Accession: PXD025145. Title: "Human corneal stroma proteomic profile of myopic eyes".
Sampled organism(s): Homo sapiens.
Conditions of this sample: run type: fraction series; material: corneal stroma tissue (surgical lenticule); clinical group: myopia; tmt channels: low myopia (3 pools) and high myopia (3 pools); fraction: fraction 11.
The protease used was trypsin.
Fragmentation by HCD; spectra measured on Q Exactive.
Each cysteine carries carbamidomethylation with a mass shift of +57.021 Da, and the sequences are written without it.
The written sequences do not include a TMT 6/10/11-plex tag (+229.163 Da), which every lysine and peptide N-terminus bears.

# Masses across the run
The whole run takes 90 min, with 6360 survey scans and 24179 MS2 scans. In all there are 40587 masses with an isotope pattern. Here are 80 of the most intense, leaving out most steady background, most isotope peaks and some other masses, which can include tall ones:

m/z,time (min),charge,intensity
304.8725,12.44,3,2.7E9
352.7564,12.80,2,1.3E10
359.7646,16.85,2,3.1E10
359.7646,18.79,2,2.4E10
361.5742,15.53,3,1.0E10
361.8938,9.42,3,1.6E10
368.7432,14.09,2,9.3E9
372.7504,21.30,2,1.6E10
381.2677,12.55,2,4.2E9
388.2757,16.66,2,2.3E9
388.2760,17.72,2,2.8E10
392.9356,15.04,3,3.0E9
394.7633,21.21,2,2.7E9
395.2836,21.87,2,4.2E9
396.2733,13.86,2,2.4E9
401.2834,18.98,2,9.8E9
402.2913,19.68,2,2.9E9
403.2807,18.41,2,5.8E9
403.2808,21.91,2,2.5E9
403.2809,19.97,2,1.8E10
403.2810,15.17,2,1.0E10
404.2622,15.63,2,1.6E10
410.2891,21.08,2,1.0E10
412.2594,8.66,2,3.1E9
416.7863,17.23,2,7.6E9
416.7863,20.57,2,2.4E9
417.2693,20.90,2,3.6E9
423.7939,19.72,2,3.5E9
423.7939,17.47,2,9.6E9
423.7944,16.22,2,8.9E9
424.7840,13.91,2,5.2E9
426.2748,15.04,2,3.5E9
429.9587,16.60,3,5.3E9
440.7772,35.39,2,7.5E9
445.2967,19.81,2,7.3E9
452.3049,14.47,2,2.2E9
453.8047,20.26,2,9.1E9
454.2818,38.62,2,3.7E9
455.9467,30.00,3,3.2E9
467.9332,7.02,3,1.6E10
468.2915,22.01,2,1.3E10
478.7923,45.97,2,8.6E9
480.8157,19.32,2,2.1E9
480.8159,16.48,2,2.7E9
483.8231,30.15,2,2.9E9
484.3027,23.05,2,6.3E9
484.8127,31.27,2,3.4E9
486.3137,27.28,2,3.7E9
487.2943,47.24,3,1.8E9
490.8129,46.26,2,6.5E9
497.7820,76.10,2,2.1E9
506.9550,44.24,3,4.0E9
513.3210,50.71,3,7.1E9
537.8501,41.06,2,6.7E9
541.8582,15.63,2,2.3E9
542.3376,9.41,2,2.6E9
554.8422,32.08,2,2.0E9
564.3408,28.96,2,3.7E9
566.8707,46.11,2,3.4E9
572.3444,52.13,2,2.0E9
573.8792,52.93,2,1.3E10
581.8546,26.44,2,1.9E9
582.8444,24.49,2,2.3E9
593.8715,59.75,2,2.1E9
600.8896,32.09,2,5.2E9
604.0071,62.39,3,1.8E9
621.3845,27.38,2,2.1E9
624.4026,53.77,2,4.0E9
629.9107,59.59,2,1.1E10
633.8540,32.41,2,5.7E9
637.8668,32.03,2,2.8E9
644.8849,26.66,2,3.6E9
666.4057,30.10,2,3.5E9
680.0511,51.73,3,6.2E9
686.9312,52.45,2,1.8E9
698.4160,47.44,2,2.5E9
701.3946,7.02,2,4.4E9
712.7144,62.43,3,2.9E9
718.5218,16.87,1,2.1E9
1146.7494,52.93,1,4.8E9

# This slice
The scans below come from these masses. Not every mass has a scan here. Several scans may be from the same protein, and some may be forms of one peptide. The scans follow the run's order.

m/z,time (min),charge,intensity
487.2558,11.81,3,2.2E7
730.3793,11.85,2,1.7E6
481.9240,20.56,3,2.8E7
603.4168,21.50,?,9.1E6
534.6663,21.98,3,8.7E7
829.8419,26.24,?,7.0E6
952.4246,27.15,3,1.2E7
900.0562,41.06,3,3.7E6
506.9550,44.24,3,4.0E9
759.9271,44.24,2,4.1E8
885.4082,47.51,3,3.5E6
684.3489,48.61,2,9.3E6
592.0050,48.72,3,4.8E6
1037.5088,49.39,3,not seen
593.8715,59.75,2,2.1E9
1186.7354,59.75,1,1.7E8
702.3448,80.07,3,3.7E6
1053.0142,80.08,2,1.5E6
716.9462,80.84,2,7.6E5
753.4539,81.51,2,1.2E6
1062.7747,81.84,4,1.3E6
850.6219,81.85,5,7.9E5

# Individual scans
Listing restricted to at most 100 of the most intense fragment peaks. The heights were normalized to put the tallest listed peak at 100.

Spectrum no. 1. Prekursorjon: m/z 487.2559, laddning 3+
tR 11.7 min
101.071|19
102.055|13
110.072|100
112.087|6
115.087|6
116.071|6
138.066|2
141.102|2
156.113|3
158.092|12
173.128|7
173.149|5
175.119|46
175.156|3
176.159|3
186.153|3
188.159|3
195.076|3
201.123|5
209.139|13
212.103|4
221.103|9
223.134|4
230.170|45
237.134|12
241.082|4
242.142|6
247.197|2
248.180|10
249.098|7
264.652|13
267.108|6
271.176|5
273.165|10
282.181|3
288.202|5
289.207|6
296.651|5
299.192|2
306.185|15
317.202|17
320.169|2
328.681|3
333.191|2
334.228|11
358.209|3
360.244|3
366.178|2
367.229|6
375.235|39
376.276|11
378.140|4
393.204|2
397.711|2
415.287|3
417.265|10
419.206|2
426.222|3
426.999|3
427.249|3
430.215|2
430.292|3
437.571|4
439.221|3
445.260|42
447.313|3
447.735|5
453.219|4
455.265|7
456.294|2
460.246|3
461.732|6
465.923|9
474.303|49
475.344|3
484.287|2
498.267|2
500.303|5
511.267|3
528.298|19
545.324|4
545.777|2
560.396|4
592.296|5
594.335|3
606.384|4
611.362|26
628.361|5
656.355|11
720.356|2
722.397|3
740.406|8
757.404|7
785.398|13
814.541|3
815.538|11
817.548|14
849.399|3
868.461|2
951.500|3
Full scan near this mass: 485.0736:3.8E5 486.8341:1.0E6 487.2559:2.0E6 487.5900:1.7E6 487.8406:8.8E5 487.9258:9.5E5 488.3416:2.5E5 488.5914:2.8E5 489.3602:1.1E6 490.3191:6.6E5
First choice: SQM[Oxidation]QEHVSLR [confident]
Source protein: Collagen alpha-1(VI) chain (COL6A1, P12109)
Explained peaks:
immonium Q	101.071
immonium E	102.055
immonium H	110.072
immonium R-NH3	112.087
y1-NH3	158.092
int(SL-CO)	173.128
y1	175.119
int(SL)	201.123
int(HV-CO)	209.139
whole tag	230.170
int(HV)	237.134
int(EH-H2O)	249.098
int(EH)	267.108
y2-NH3	271.176
y2	288.202
a1	289.207
y5^2+	306.185
b1	317.202
y3-NH3	358.209
int(EHV)	366.178
y3	375.235
a2	417.265
y7-NH3^2+	426.222
b2-H2O	427.249
b2	445.260
y4-H2O	456.294
precursor-CH4SO^3+	465.923
y4	474.303
b3-CH4SO	528.298
b3	592.296
y5-NH3	594.335
y5	611.362
b4-CH4SO	656.355
b4	720.356
y6-H2O	722.397
y6	740.406
b5-CH4SO	785.398
b5	849.399
y7	868.461
y8-CH4SO	951.500

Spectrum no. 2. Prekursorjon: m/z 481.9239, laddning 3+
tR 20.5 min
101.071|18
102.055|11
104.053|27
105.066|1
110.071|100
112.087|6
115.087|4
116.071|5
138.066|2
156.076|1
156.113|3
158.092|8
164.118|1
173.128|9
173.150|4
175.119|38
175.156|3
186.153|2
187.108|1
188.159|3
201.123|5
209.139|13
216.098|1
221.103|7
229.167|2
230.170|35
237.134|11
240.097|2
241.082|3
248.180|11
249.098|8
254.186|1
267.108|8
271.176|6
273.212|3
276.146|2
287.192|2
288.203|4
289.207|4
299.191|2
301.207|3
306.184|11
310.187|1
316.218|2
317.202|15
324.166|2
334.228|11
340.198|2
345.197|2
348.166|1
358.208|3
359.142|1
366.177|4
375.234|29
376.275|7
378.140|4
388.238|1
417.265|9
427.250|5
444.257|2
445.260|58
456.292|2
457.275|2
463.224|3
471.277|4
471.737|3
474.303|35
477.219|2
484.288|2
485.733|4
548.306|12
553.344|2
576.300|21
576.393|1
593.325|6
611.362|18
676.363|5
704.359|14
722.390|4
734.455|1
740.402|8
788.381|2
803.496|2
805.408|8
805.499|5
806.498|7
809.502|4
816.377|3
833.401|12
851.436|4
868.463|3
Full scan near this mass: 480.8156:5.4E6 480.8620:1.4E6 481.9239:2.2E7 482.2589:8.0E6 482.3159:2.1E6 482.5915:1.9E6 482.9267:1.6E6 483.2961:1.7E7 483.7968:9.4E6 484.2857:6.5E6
Compared with scan 1, this peptide measures about 16.00 Da lighter. Shared peaks include scan 1's y1, y2, y3, y4, y5, y5^2+, y6 and y7. Shifted by that mass: scan 1's b3 to 576.300, b4 to 704.359, b5 to 833.401.
First choice: SQMQEHVSLR [confident]
Source protein: Collagen alpha-1(VI) chain (COL6A1, P12109)
Explained peaks:
immonium Q	101.071
immonium E	102.055
immonium M	104.053
immonium H	110.071
immonium R-NH3	112.087
y1-NH3	158.092
int(SL-CO)	173.128
y1	175.119
int(VS)	187.108
int(SL)	201.123
int(HV-CO)	209.139
whole tag	230.170
int(HV)	237.134
int(EH-H2O)	249.098
int(EH)	267.108
y2-NH3	271.176
y2	288.203
a1	289.207
y5^2+	306.184
b1	317.202
int(HVS)	324.166
int(EHV-H2O)	348.166
y3-NH3	358.208
int(EHV)	366.177
y3	375.234
a2	417.265
b2-H2O	427.250
b2	445.260
y4-H2O	456.292
y4-NH3	457.275
y4	474.303
b6-NH3^2+	477.219
b6^2+	485.733
a3	548.306
b3	576.300
y5	611.362
a4	676.363
b4	704.359
y6-H2O	722.390
y6	740.402
a5	805.408
b5-NH3	816.377
b5	833.401
y7-NH3	851.436
y7	868.463

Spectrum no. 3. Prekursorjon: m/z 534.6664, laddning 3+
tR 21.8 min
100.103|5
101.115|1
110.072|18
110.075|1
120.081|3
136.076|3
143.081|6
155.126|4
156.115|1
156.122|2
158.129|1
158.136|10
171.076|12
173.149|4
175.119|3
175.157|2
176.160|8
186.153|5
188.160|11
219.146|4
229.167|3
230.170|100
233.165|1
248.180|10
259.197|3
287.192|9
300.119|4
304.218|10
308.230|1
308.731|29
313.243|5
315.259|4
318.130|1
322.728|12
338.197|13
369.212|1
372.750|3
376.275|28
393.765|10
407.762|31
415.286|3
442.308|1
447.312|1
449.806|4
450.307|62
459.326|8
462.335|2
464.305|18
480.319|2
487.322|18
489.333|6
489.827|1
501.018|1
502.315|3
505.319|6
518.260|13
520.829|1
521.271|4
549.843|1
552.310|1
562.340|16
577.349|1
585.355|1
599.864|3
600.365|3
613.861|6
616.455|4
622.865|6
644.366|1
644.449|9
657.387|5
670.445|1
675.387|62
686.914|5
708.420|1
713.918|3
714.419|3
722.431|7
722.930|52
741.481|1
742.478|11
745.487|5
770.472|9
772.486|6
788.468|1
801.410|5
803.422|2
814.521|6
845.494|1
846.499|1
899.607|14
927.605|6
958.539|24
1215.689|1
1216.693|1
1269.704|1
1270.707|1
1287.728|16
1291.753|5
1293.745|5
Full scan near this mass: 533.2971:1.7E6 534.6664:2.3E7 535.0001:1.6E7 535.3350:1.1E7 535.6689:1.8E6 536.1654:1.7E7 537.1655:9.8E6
First choice: GKP[Oxidation]GLP[Oxidation]GEK [probable]
Source protein: Collagen alpha-1(VI) chain (COL6A1, P12109)
Explained peaks:
whole tag	230.170
a1	259.197
b1	287.192
int(P[Oxidation]GE)	300.119
b2^2+	322.728
y4^2+	338.197
y1	376.275
b4^2+	407.762
b5^2+	464.305
y2	505.319
b6^2+	520.829
y3	562.340
b8^2+	613.861
a2	616.455
b2	644.449
y4	675.387
y5	788.468
b4	814.521
y6	845.494
a5	899.607
b5	927.605
y7	958.539

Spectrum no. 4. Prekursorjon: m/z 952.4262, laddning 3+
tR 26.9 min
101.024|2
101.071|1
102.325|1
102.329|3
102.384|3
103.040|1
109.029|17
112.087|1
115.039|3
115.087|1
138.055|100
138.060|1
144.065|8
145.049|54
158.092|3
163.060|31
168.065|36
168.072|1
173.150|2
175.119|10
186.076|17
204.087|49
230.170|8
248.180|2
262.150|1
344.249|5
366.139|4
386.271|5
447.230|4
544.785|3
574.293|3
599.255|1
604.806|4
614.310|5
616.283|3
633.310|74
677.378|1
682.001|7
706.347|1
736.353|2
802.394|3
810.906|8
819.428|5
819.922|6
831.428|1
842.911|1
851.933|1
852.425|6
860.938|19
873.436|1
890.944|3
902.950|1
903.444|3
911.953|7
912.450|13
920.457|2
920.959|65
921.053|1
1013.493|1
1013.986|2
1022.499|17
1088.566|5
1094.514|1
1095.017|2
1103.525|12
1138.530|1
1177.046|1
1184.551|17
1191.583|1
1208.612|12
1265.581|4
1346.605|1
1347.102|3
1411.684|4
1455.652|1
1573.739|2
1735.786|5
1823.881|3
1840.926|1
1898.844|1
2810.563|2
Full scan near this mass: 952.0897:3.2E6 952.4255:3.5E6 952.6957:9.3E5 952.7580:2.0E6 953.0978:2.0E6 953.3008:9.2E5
First choice: RN[Glycan:HexNAc2Hex5]FTAADWGQSR isolated at M+1 [probable]
Source protein: Collagen alpha-1(VI) chain (COL6A1, P12109)
Explained peaks:
immonium Q	101.071
immonium R-NH3	112.087
HexNAc fragment	138.055
HexNAc fragment	144.065
y1-NH3	158.092
HexNAc-2H2O	168.065
y1	175.119
HexNAc-H2O	186.076
HexNAc	204.087
whole tag	230.170
y2	262.150
HexHexNAc	366.139
b1	386.271
y4	447.230
Y1^3+	614.310
y5-NH3	616.283
y5	633.310
Y2^3+	682.001
Y0^2+	819.428
Y1^2+	920.959
Y2^2+	1022.499
Y3^2+	1103.525
y10	1138.530
Y4^2+	1184.551
Y5^2+	1265.581
Y1	1840.926

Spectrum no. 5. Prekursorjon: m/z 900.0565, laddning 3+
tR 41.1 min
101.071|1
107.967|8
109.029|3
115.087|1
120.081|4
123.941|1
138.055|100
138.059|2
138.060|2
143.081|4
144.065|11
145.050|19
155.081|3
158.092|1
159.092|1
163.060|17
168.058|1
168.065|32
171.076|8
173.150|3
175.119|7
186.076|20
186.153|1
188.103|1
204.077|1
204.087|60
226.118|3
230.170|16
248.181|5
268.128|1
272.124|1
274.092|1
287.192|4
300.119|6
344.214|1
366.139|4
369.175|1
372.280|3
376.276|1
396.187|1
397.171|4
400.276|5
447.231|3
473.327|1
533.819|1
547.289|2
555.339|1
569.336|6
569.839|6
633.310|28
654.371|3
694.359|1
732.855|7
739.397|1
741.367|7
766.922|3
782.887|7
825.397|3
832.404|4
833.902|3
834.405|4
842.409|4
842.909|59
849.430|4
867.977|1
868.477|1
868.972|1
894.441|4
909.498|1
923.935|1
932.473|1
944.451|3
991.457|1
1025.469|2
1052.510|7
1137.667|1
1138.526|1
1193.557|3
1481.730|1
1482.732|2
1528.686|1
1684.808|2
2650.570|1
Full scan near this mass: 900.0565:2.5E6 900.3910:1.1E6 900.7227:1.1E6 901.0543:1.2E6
First choice: N[Glycan:HexNAc2Hex5]FTAADWGQSR [probable]
Source protein: Collagen alpha-1(VI) chain (COL6A1, P12109)
Explained peaks:
immonium Q	101.071
int(AA-CO)	115.087
immonium F	120.081
HexNAc fragment	138.055
int(AA)	143.081
HexNAc fragment	144.065
y1-NH3	158.092
immonium W	159.092
HexNAc-2H2O	168.065
y1	175.119
HexNAc-H2O	186.076
HexNAc	204.087
whole tag	230.170
b1	344.214
HexHexNAc	366.139
y4	447.231
y5	633.310
Y0^2+	741.367
b6-NH3	832.404
Y1^2+	842.909
b6	849.430
Y2^2+	944.451
y9	991.457
Y3^2+	1025.469
y10	1138.526
Y0	1481.730
Y1	1684.808

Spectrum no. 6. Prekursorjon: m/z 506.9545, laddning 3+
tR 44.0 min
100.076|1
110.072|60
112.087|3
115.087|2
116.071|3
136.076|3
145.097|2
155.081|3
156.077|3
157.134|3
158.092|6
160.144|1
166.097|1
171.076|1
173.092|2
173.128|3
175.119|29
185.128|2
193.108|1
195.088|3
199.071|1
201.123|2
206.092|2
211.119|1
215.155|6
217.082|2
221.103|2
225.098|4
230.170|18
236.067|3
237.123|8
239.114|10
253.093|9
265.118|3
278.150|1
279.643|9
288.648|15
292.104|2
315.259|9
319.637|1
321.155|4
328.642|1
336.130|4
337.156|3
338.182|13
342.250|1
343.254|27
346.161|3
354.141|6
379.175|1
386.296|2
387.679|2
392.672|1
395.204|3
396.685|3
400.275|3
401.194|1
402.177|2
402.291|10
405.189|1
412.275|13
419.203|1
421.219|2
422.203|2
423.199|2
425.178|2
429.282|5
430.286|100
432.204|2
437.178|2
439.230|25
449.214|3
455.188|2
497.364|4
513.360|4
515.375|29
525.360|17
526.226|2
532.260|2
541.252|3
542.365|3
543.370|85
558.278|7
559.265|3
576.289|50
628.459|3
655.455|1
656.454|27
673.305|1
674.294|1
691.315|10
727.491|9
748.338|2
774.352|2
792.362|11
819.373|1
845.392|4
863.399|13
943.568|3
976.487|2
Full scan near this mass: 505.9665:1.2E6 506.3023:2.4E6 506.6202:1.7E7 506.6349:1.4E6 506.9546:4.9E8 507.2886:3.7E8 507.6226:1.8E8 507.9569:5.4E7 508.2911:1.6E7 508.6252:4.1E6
First choice: LSIIATDHTYR [confident]
Source protein: Collagen alpha-1(VI) chain (COL6A1, P12109)
Explained peaks:
immonium H	110.072
immonium R-NH3	112.087
immonium Y	136.076
int(AT-CO)	145.097
int(AT-H2O)	155.081
int(IA-CO)	157.134
y1-NH3	158.092
int(AT)	173.092
int(SI-CO)	173.128
y1	175.119
int(IA)	185.128
int(TD-H2O)	199.071
int(SI)	201.123
int(HT-CO)	211.119
int(TD)	217.082
int(HT-H2O)	221.103
int(DH-CO)	225.098
whole tag	230.170
int(TY-CO)	237.123
int(HT)	239.114
int(DH)	253.093
int(TY)	265.118
y4-H2O^2+	279.643
y4^2+	288.648
a1	315.259
y2-NH3	321.155
int(TDH-H2O)	336.130
y5-H2O^2+	337.156
y2	338.182
b1	343.254
y5^2+	346.161
int(TDH)	354.141
y6-H2O^2+	387.679
y6^2+	396.685
int(HTY)	402.177
a2	402.291
b2-H2O	412.275
y3-H2O	421.219
y3-NH3	422.203
y7-H2O^2+	423.199
int(ATDH)	425.178
b2	430.286
y7^2+	432.204
y3	439.230
int(TDHT)	455.188
a3	515.375
b3-H2O	525.360
b3	543.370
y4-H2O	558.278
y4-NH3	559.265
y4	576.289
a4	628.459
b4	656.454
y5-H2O	673.305
y5-NH3	674.294
y5	691.315
b5	727.491
y6-H2O	774.352
y6	792.362
y7-H2O	845.392
y7	863.399
b7	943.568
y8	976.487

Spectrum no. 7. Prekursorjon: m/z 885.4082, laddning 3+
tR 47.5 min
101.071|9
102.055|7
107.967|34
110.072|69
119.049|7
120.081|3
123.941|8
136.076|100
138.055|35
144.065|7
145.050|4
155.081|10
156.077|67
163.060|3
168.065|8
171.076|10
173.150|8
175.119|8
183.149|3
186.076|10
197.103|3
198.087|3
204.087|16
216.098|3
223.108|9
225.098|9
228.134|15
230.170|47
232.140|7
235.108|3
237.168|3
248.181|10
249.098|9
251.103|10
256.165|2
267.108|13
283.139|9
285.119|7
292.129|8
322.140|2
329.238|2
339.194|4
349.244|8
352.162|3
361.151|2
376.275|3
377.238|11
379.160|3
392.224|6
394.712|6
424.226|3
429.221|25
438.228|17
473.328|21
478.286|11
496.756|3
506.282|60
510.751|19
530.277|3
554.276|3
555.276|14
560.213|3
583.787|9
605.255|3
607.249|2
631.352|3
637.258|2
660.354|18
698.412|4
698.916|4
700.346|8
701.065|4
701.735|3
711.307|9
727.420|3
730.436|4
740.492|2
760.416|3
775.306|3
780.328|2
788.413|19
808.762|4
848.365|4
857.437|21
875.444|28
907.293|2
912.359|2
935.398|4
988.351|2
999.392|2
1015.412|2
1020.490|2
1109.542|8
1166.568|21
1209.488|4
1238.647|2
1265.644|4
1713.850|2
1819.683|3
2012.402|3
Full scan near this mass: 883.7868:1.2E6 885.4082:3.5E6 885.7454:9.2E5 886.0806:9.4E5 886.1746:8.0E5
First choice: FEPGQSYAGVVQYSHSQM[Oxidation]QEH [confident]
Source protein: Collagen alpha-1(VI) chain (COL6A1, P12109)
Explained peaks:
immonium Q	101.071
immonium E	102.055
immonium H	110.072
immonium F	120.081
immonium Y	136.076
int(PG)	155.081
y1	156.077
int(SH-CO)	197.103
y3-H2O^2+	198.087
int(QS)	216.098
int(SY-CO)	223.108
int(SH)	225.098
int(VQ)	228.134
whole tag	230.170
int(YA)	235.108
int(SY)	251.103
int(GVV)	256.165
y2-H2O	267.108
int(PGQ)	283.139
y2	285.119
int(QY)	292.129
int(SYA)	322.140
a1	349.244
int(QSY-H2O)	361.151
b1	377.238
int(QSY)	379.160
a2	478.286
b2	506.282
y4	560.213
b4	660.354
y6-CH4SO	711.307
a5	760.416
y6	775.306
b5	788.413
y7-CH4SO	848.365
b6-H2O	857.437
b6	875.444
y7	912.359
y8-CH4SO	935.398
y8	999.392
b7-H2O	1020.490
b8	1109.542
b9	1166.568
b10	1265.644

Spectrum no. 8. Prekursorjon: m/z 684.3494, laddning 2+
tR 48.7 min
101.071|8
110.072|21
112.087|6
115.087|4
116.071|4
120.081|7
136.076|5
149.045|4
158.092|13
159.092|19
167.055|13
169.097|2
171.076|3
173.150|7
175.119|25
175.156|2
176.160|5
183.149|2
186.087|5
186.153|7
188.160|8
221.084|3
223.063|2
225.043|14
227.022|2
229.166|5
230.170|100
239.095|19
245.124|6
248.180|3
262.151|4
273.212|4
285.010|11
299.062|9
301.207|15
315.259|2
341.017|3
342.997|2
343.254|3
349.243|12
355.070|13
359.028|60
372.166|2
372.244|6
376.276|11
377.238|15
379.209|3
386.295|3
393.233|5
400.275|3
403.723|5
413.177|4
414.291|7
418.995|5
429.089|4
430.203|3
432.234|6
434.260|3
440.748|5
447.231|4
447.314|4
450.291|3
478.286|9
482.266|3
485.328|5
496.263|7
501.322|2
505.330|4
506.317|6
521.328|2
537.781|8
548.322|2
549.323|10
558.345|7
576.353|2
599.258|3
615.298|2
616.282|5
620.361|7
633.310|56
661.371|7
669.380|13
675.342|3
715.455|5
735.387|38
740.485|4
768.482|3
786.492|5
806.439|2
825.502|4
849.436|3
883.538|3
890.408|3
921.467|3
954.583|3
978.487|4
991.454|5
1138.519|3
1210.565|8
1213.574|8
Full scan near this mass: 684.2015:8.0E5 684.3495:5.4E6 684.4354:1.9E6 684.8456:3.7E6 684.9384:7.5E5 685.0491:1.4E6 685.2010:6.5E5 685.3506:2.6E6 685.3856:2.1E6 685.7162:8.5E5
First choice: FTAADWGQSR [confident]
Source protein: Collagen alpha-1(VI) chain (COL6A1, P12109)
Explained peaks:
immonium Q	101.071
immonium R-NH3	112.087
immonium F	120.081
y1-NH3	158.092
immonium W	159.092
y1	175.119
whole tag	230.170
y2-NH3	245.124
y2	262.151
a1	349.243
int(WGQ)	372.166
b1	377.238
y4-NH3	430.203
y4	447.231
a2	450.291
b2	478.286
a3	521.328
b3	549.323
y5-H2O	615.298
y5-NH3	616.282
b4	620.361
y5	633.310
precursor-H2O^2+	675.342
b5	735.387
y8	890.408
b6	921.467
b7	978.487
y9	991.454

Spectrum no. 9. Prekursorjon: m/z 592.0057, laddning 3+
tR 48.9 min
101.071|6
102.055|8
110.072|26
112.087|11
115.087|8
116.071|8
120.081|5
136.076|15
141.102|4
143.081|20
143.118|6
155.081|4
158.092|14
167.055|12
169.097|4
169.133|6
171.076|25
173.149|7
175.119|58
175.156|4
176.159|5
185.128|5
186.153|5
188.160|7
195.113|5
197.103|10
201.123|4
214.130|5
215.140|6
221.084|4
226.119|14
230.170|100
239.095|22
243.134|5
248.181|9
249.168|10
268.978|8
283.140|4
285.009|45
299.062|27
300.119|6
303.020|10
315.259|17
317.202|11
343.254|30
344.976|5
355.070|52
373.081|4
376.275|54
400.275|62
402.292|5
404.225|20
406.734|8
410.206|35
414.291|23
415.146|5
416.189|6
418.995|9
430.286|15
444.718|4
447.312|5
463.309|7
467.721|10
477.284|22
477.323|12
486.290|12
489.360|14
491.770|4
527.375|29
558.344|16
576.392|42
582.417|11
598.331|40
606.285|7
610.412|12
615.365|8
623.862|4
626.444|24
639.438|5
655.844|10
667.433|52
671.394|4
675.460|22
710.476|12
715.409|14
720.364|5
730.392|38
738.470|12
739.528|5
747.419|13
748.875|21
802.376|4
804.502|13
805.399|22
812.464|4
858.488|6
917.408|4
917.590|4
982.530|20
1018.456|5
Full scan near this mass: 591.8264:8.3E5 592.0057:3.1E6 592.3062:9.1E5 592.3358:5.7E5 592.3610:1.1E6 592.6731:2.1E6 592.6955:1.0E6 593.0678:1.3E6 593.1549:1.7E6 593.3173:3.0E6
First choice: IALVITDGRSDTQR [confident]
Source protein: Collagen alpha-1(VI) chain (COL6A1, P12109)
Explained peaks:
immonium Q	101.071
immonium R-NH3	112.087
y1-NH3	158.092
y1	175.119
whole tag	230.170
a1	315.259
b1	343.254
y3	404.225
y7^2+	410.206
b2	414.291
y8^2+	467.721
b3	527.375
y5	606.285
b4	626.444
b5	739.528
y7-NH3	802.376
y8-NH3	917.408
y9-NH3	1018.456

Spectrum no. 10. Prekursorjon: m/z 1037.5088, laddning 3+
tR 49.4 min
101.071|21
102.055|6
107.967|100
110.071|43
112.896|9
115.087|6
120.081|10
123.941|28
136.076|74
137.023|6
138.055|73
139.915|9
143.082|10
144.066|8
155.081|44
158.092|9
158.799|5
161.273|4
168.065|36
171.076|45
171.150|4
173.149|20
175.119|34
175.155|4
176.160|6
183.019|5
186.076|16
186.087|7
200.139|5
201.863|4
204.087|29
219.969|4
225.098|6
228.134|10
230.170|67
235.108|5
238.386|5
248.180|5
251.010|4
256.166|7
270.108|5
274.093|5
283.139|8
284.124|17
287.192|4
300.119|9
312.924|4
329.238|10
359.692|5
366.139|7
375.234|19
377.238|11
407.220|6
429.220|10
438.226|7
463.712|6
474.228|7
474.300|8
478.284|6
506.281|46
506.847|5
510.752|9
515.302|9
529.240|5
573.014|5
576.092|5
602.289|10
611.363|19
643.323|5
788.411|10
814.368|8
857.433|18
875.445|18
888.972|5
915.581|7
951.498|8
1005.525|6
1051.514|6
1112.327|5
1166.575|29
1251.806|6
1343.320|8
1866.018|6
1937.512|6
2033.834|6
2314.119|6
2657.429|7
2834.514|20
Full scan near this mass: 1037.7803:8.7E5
First choice: FEPGQSYAGVVQYSHSQM[Oxidation]QEHVSLR isolated at M+1 [probable]
Source protein: Collagen alpha-1(VI) chain (COL6A1, P12109)
Explained peaks:
immonium Q	101.071
immonium E	102.055
immonium H	110.071
immonium F	120.081
immonium Y	136.076
y1-NH3	158.092
y1	175.119
int(AGV)	228.134
whole tag	230.170
int(GVV)	256.166
int(PGQ)	283.139
int(EPG)	284.124
y3	375.234
b1	377.238
y4	474.300
a2	478.284
b2	506.281
y5	611.363
b5	788.411
b6-H2O	857.433
b6	875.445
y8-CH4SO	951.498
b9	1166.575

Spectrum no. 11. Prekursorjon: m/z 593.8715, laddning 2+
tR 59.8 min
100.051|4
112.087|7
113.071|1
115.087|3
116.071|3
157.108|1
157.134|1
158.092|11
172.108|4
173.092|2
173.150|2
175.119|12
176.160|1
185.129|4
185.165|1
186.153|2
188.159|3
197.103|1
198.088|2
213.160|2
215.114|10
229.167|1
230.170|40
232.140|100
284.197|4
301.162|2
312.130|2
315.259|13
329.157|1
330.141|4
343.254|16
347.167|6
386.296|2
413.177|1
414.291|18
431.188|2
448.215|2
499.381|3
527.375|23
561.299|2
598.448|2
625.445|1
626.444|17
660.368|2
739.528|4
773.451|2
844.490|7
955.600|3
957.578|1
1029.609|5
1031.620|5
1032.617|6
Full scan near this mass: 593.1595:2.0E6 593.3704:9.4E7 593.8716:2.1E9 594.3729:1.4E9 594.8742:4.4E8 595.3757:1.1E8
Against scan 9, the neutral mass is about 587.27 Da lighter. Shared peaks include that scan's b1, b2, b3, b4, b5 and y1.
First choice: IALVITDGR [confident]
Source protein: Collagen alpha-1(VI) chain (COL6A1, P12109)
Explained peaks:
immonium R-NH3	112.087
y1-H2O	157.108
int(AL-CO)	157.134
y1-NH3	158.092
y1	175.119
int(AL)	185.129
int(LV-CO)	185.165
int(LV)	213.160
y2-NH3	215.114
whole tag	230.170
y2	232.140
int(ALV)	284.197
a1	315.259
y3-H2O	329.157
y3-NH3	330.141
b1	343.254
y3	347.167
a2	386.296
b2	414.291
y4-NH3	431.188
y4	448.215
a3	499.381
b3	527.375
y5	561.299
a4	598.448
b4	626.444
y6	660.368
b5	739.528
y7	773.451
y8	844.490
b7	955.600

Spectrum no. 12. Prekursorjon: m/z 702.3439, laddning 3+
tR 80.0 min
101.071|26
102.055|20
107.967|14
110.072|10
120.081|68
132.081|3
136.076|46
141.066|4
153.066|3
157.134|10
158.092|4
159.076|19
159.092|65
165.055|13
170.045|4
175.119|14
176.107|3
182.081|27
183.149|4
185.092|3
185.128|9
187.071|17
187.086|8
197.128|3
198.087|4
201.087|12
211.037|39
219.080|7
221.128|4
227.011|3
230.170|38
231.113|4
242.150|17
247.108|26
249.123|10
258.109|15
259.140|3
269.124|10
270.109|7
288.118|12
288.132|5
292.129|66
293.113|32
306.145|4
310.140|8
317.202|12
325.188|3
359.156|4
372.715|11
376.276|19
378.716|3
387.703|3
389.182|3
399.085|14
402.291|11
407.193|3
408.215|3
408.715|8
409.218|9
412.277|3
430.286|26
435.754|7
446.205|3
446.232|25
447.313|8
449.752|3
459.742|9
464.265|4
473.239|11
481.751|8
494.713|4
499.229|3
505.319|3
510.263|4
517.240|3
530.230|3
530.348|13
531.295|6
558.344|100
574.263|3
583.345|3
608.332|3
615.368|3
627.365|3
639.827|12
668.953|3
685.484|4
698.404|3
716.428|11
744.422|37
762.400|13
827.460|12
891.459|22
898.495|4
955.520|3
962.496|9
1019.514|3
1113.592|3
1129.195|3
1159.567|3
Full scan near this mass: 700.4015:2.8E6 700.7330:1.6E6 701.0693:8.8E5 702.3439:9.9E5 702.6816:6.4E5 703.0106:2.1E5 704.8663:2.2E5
First choice: SLQWM[Oxidation]AGGTFTGEALQY [confident]
Source protein: Collagen alpha-1(VI) chain (COL6A1, P12109)
Explained peaks:
immonium Q	101.071
immonium E	102.055
immonium F	120.081
immonium Y	136.076
immonium W	159.092
y1	182.081
whole tag	230.170
int(GEA)	258.109
int(TGE-H2O)	270.109
int(TGE)	288.118
int(GTF-H2O)	288.132
y2-H2O	292.129
y2-NH3	293.113
int(GTF)	306.145
y2	310.140
b1	317.202
int(TGEA)	359.156
a2	402.291
int(GTFT)	407.193
b2-H2O	412.277
b2	430.286
a3	530.348
b3	558.344
a4	716.428
b4	744.422
b5-CH4SO	827.460
b5	891.459
b6-CH4SO	898.495
b7-CH4SO	955.520
b6	962.496
b7	1019.514
b9-CH4SO	1113.592
b9-H2O	1159.567

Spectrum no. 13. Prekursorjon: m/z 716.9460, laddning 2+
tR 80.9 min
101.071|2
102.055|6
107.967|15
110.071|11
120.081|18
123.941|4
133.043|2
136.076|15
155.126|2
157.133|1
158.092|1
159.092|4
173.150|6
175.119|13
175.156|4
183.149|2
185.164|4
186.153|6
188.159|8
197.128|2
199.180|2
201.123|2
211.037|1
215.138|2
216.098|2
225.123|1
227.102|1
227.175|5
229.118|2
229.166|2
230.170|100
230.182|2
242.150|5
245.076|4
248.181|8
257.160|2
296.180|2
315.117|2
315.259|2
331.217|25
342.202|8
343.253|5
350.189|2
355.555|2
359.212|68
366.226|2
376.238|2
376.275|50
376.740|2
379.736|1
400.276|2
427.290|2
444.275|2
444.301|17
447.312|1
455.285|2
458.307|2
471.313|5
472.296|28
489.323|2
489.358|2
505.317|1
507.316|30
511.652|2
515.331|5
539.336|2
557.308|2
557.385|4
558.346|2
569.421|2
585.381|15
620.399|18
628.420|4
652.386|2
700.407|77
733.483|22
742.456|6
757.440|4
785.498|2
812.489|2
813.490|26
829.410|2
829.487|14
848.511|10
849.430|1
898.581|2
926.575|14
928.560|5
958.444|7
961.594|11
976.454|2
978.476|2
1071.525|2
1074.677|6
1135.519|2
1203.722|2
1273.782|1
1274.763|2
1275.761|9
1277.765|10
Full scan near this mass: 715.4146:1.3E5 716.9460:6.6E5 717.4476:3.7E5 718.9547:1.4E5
First choice: EILDIIMK [confident]
Source protein: Collagen alpha-1(VI) chain (COL6A1, P12109)
Explained peaks:
immonium E	102.055
int(IL-CO)	199.180
int(LD-CO)	201.123
int(IL)	227.175
int(LD)	229.118
whole tag	230.170
a1	331.217
int(ILD)	342.202
b1	359.212
y1	376.275
a2	444.301
int(ILDI)	455.285
b2	472.296
y2	507.316
a3	557.385
b3	585.381
y3	620.399
b4	700.407
y4	733.483
a5	785.498
b5	813.490
y5	848.511
a6	898.581
b6	926.575
y6	961.594
y7	1074.677

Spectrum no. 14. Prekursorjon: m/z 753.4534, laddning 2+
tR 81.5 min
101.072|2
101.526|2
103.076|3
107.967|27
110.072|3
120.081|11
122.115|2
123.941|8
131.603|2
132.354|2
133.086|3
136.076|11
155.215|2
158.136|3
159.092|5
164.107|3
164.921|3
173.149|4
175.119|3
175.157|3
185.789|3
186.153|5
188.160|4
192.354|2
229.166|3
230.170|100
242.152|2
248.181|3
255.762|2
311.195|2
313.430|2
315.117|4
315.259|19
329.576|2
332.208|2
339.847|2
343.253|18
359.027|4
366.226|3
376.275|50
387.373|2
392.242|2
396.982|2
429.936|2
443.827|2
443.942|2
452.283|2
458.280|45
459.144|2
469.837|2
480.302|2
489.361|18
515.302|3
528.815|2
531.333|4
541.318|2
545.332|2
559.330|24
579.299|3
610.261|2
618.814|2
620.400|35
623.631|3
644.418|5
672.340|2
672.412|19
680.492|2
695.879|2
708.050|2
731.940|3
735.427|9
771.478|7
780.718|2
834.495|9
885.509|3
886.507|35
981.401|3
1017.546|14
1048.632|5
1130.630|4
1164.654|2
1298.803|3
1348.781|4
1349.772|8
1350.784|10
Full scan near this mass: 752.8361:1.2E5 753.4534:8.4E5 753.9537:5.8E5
First choice: IDTIVDMIK [confident]
Source protein: Collagen alpha-1(VI) chain (COL6A1, P12109)
Explained peaks:
whole tag	230.170
a1	315.259
b1	343.253
y1	376.275
b2	458.280
y2	489.361
a3	531.333
b3-H2O	541.318
b3	559.330
y3	620.400
a4	644.418
b4	672.412
y4	735.427
b5	771.478
y5	834.495
b6	886.507
b7	1017.546
y7	1048.632
b8	1130.630

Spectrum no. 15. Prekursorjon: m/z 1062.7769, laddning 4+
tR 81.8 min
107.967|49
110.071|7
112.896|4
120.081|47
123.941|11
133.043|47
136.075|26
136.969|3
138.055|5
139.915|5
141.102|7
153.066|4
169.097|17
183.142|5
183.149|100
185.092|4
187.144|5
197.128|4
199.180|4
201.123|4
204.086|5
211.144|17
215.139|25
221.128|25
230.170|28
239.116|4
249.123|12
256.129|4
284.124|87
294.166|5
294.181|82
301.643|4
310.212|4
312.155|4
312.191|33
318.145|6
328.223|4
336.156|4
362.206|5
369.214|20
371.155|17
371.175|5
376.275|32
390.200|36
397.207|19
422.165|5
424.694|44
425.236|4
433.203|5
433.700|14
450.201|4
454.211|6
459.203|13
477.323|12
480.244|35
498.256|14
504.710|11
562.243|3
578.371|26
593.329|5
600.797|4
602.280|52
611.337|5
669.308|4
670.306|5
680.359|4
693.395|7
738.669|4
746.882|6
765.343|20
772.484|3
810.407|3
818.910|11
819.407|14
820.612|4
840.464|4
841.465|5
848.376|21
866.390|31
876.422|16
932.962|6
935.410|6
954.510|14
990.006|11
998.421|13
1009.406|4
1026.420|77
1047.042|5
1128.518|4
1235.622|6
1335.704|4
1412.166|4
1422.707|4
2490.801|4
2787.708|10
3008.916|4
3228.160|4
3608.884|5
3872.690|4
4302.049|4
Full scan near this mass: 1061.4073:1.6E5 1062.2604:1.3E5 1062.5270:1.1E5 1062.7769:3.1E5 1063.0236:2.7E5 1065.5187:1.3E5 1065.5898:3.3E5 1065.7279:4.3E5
First choice: CPDYTCPITFSSPADITILLDGSASVGSHNFDTTK isolated at M+2 [probable]
Source protein: Collagen alpha-1(VI) chain (COL6A1, P12109)
Explained peaks:
immonium H	110.071
immonium F	120.081
immonium C(cam)	133.043
immonium Y	136.075
whole tag	230.170
int(SPA)	256.129
int(PAD)	284.124
int(PIT-H2O)	294.181
int(ITI-H2O)	310.212
int(PIT)	312.191
int(TFS-H2O)	318.145
int(ITI)	328.223
int(TFS)	336.156
a1	362.206
int(SPAD)	371.155
int(CPI)	371.175
y1	376.275
b1	390.200
int(PADI)	397.207
y2	477.323
y12^3+	498.256
y3	578.371
b3	602.280
int(PADITI)	611.337
y4	693.395
y12^2+	746.882
b4	765.343
y14^2+	818.910
y14^2+ 13C	819.407
y5	840.464
y5 13C	841.465
b5-H2O	848.376
b5	866.390
y15^2+	876.422
y16^2+	932.962
y6	954.510
a6	998.421
b6	1026.420
y9	1235.622

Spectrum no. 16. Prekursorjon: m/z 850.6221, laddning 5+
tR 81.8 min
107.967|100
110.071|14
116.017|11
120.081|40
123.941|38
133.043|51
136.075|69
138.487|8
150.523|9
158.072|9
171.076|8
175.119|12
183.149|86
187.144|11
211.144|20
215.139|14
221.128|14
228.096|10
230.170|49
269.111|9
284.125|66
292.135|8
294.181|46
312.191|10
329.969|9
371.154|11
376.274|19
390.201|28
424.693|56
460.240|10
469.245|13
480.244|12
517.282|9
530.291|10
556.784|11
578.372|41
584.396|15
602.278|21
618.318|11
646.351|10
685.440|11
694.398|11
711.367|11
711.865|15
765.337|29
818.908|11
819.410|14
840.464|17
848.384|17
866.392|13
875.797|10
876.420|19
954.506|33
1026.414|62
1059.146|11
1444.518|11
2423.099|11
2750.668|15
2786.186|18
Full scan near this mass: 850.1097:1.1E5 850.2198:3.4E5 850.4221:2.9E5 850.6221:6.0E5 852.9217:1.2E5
First choice: CPDYTCPITFSSPADITILLDGSASVGSHNFDTTK isolated at M+3 [probable]
Source protein: Collagen alpha-1(VI) chain (COL6A1, P12109)
Explained peaks:
immonium H	110.071
immonium F	120.081
immonium C(cam)	133.043
immonium Y	136.075
whole tag	230.170
int(PAD)	284.125
int(PIT-H2O)	294.181
int(PIT)	312.191
int(SPAD)	371.154
y1	376.274
b1	390.201
b2-H2O	469.245
y3	578.372
b3	602.278
y9^2+	618.318
y11^2+	711.367
y11^2+ 13C	711.865
b4	765.337
y14^2+	818.908
y14^2+ 13C	819.410
y5	840.464
b5-H2O	848.384
b5	866.392
y15^2+	876.420
y6	954.506
b6	1026.414

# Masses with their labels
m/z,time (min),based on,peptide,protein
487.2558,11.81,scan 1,SQM[Oxidation]QEHVSLR,COL6A1
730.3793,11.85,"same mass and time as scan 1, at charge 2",SQM[Oxidation]QEHVSLR,COL6A1
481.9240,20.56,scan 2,SQMQEHVSLR,COL6A1
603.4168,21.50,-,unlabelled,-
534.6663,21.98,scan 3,GKP[Oxidation]GLP[Oxidation]GEK,COL6A1
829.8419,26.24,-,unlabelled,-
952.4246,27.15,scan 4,RN[Glycan:HexNAc2Hex5]FTAADWGQSR isolated at M+1,COL6A1
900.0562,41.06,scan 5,N[Glycan:HexNAc2Hex5]FTAADWGQSR,COL6A1
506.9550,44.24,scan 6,LSIIATDHTYR,COL6A1
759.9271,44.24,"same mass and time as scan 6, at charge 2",LSIIATDHTYR,COL6A1
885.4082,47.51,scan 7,FEPGQSYAGVVQYSHSQM[Oxidation]QEH,COL6A1
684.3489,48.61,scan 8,FTAADWGQSR,COL6A1
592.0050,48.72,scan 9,IALVITDGRSDTQR,COL6A1
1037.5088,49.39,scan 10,FEPGQSYAGVVQYSHSQM[Oxidation]QEHVSLR isolated at M+1,COL6A1
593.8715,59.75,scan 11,IALVITDGR,COL6A1
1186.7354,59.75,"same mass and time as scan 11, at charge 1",IALVITDGR,COL6A1
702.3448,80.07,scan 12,SLQWM[Oxidation]AGGTFTGEALQY,COL6A1
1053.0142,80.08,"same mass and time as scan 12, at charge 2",SLQWM[Oxidation]AGGTFTGEALQY,COL6A1
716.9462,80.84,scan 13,EILDIIMK,COL6A1
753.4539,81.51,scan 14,IDTIVDMIK,COL6A1
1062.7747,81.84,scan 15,CPDYTCPITFSSPADITILLDGSASVGSHNFDTTK isolated at M+2,COL6A1
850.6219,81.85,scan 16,CPDYTCPITFSSPADITILLDGSASVGSHNFDTTK isolated at M+3,COL6A1

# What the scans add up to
- Scans 1, 2, 3, 4, 5, 6, 7, 8, 9, 10, 11, 12, 13, 14, 15 and 16: 14 peptides of Collagen alpha-1(VI) chain (COL6A1, P12109). These scans cover residues 200-222, 232-240, 272-280, 595-602, 653-677, 693-709, 723-736 and 815-849 of its 1028 residues.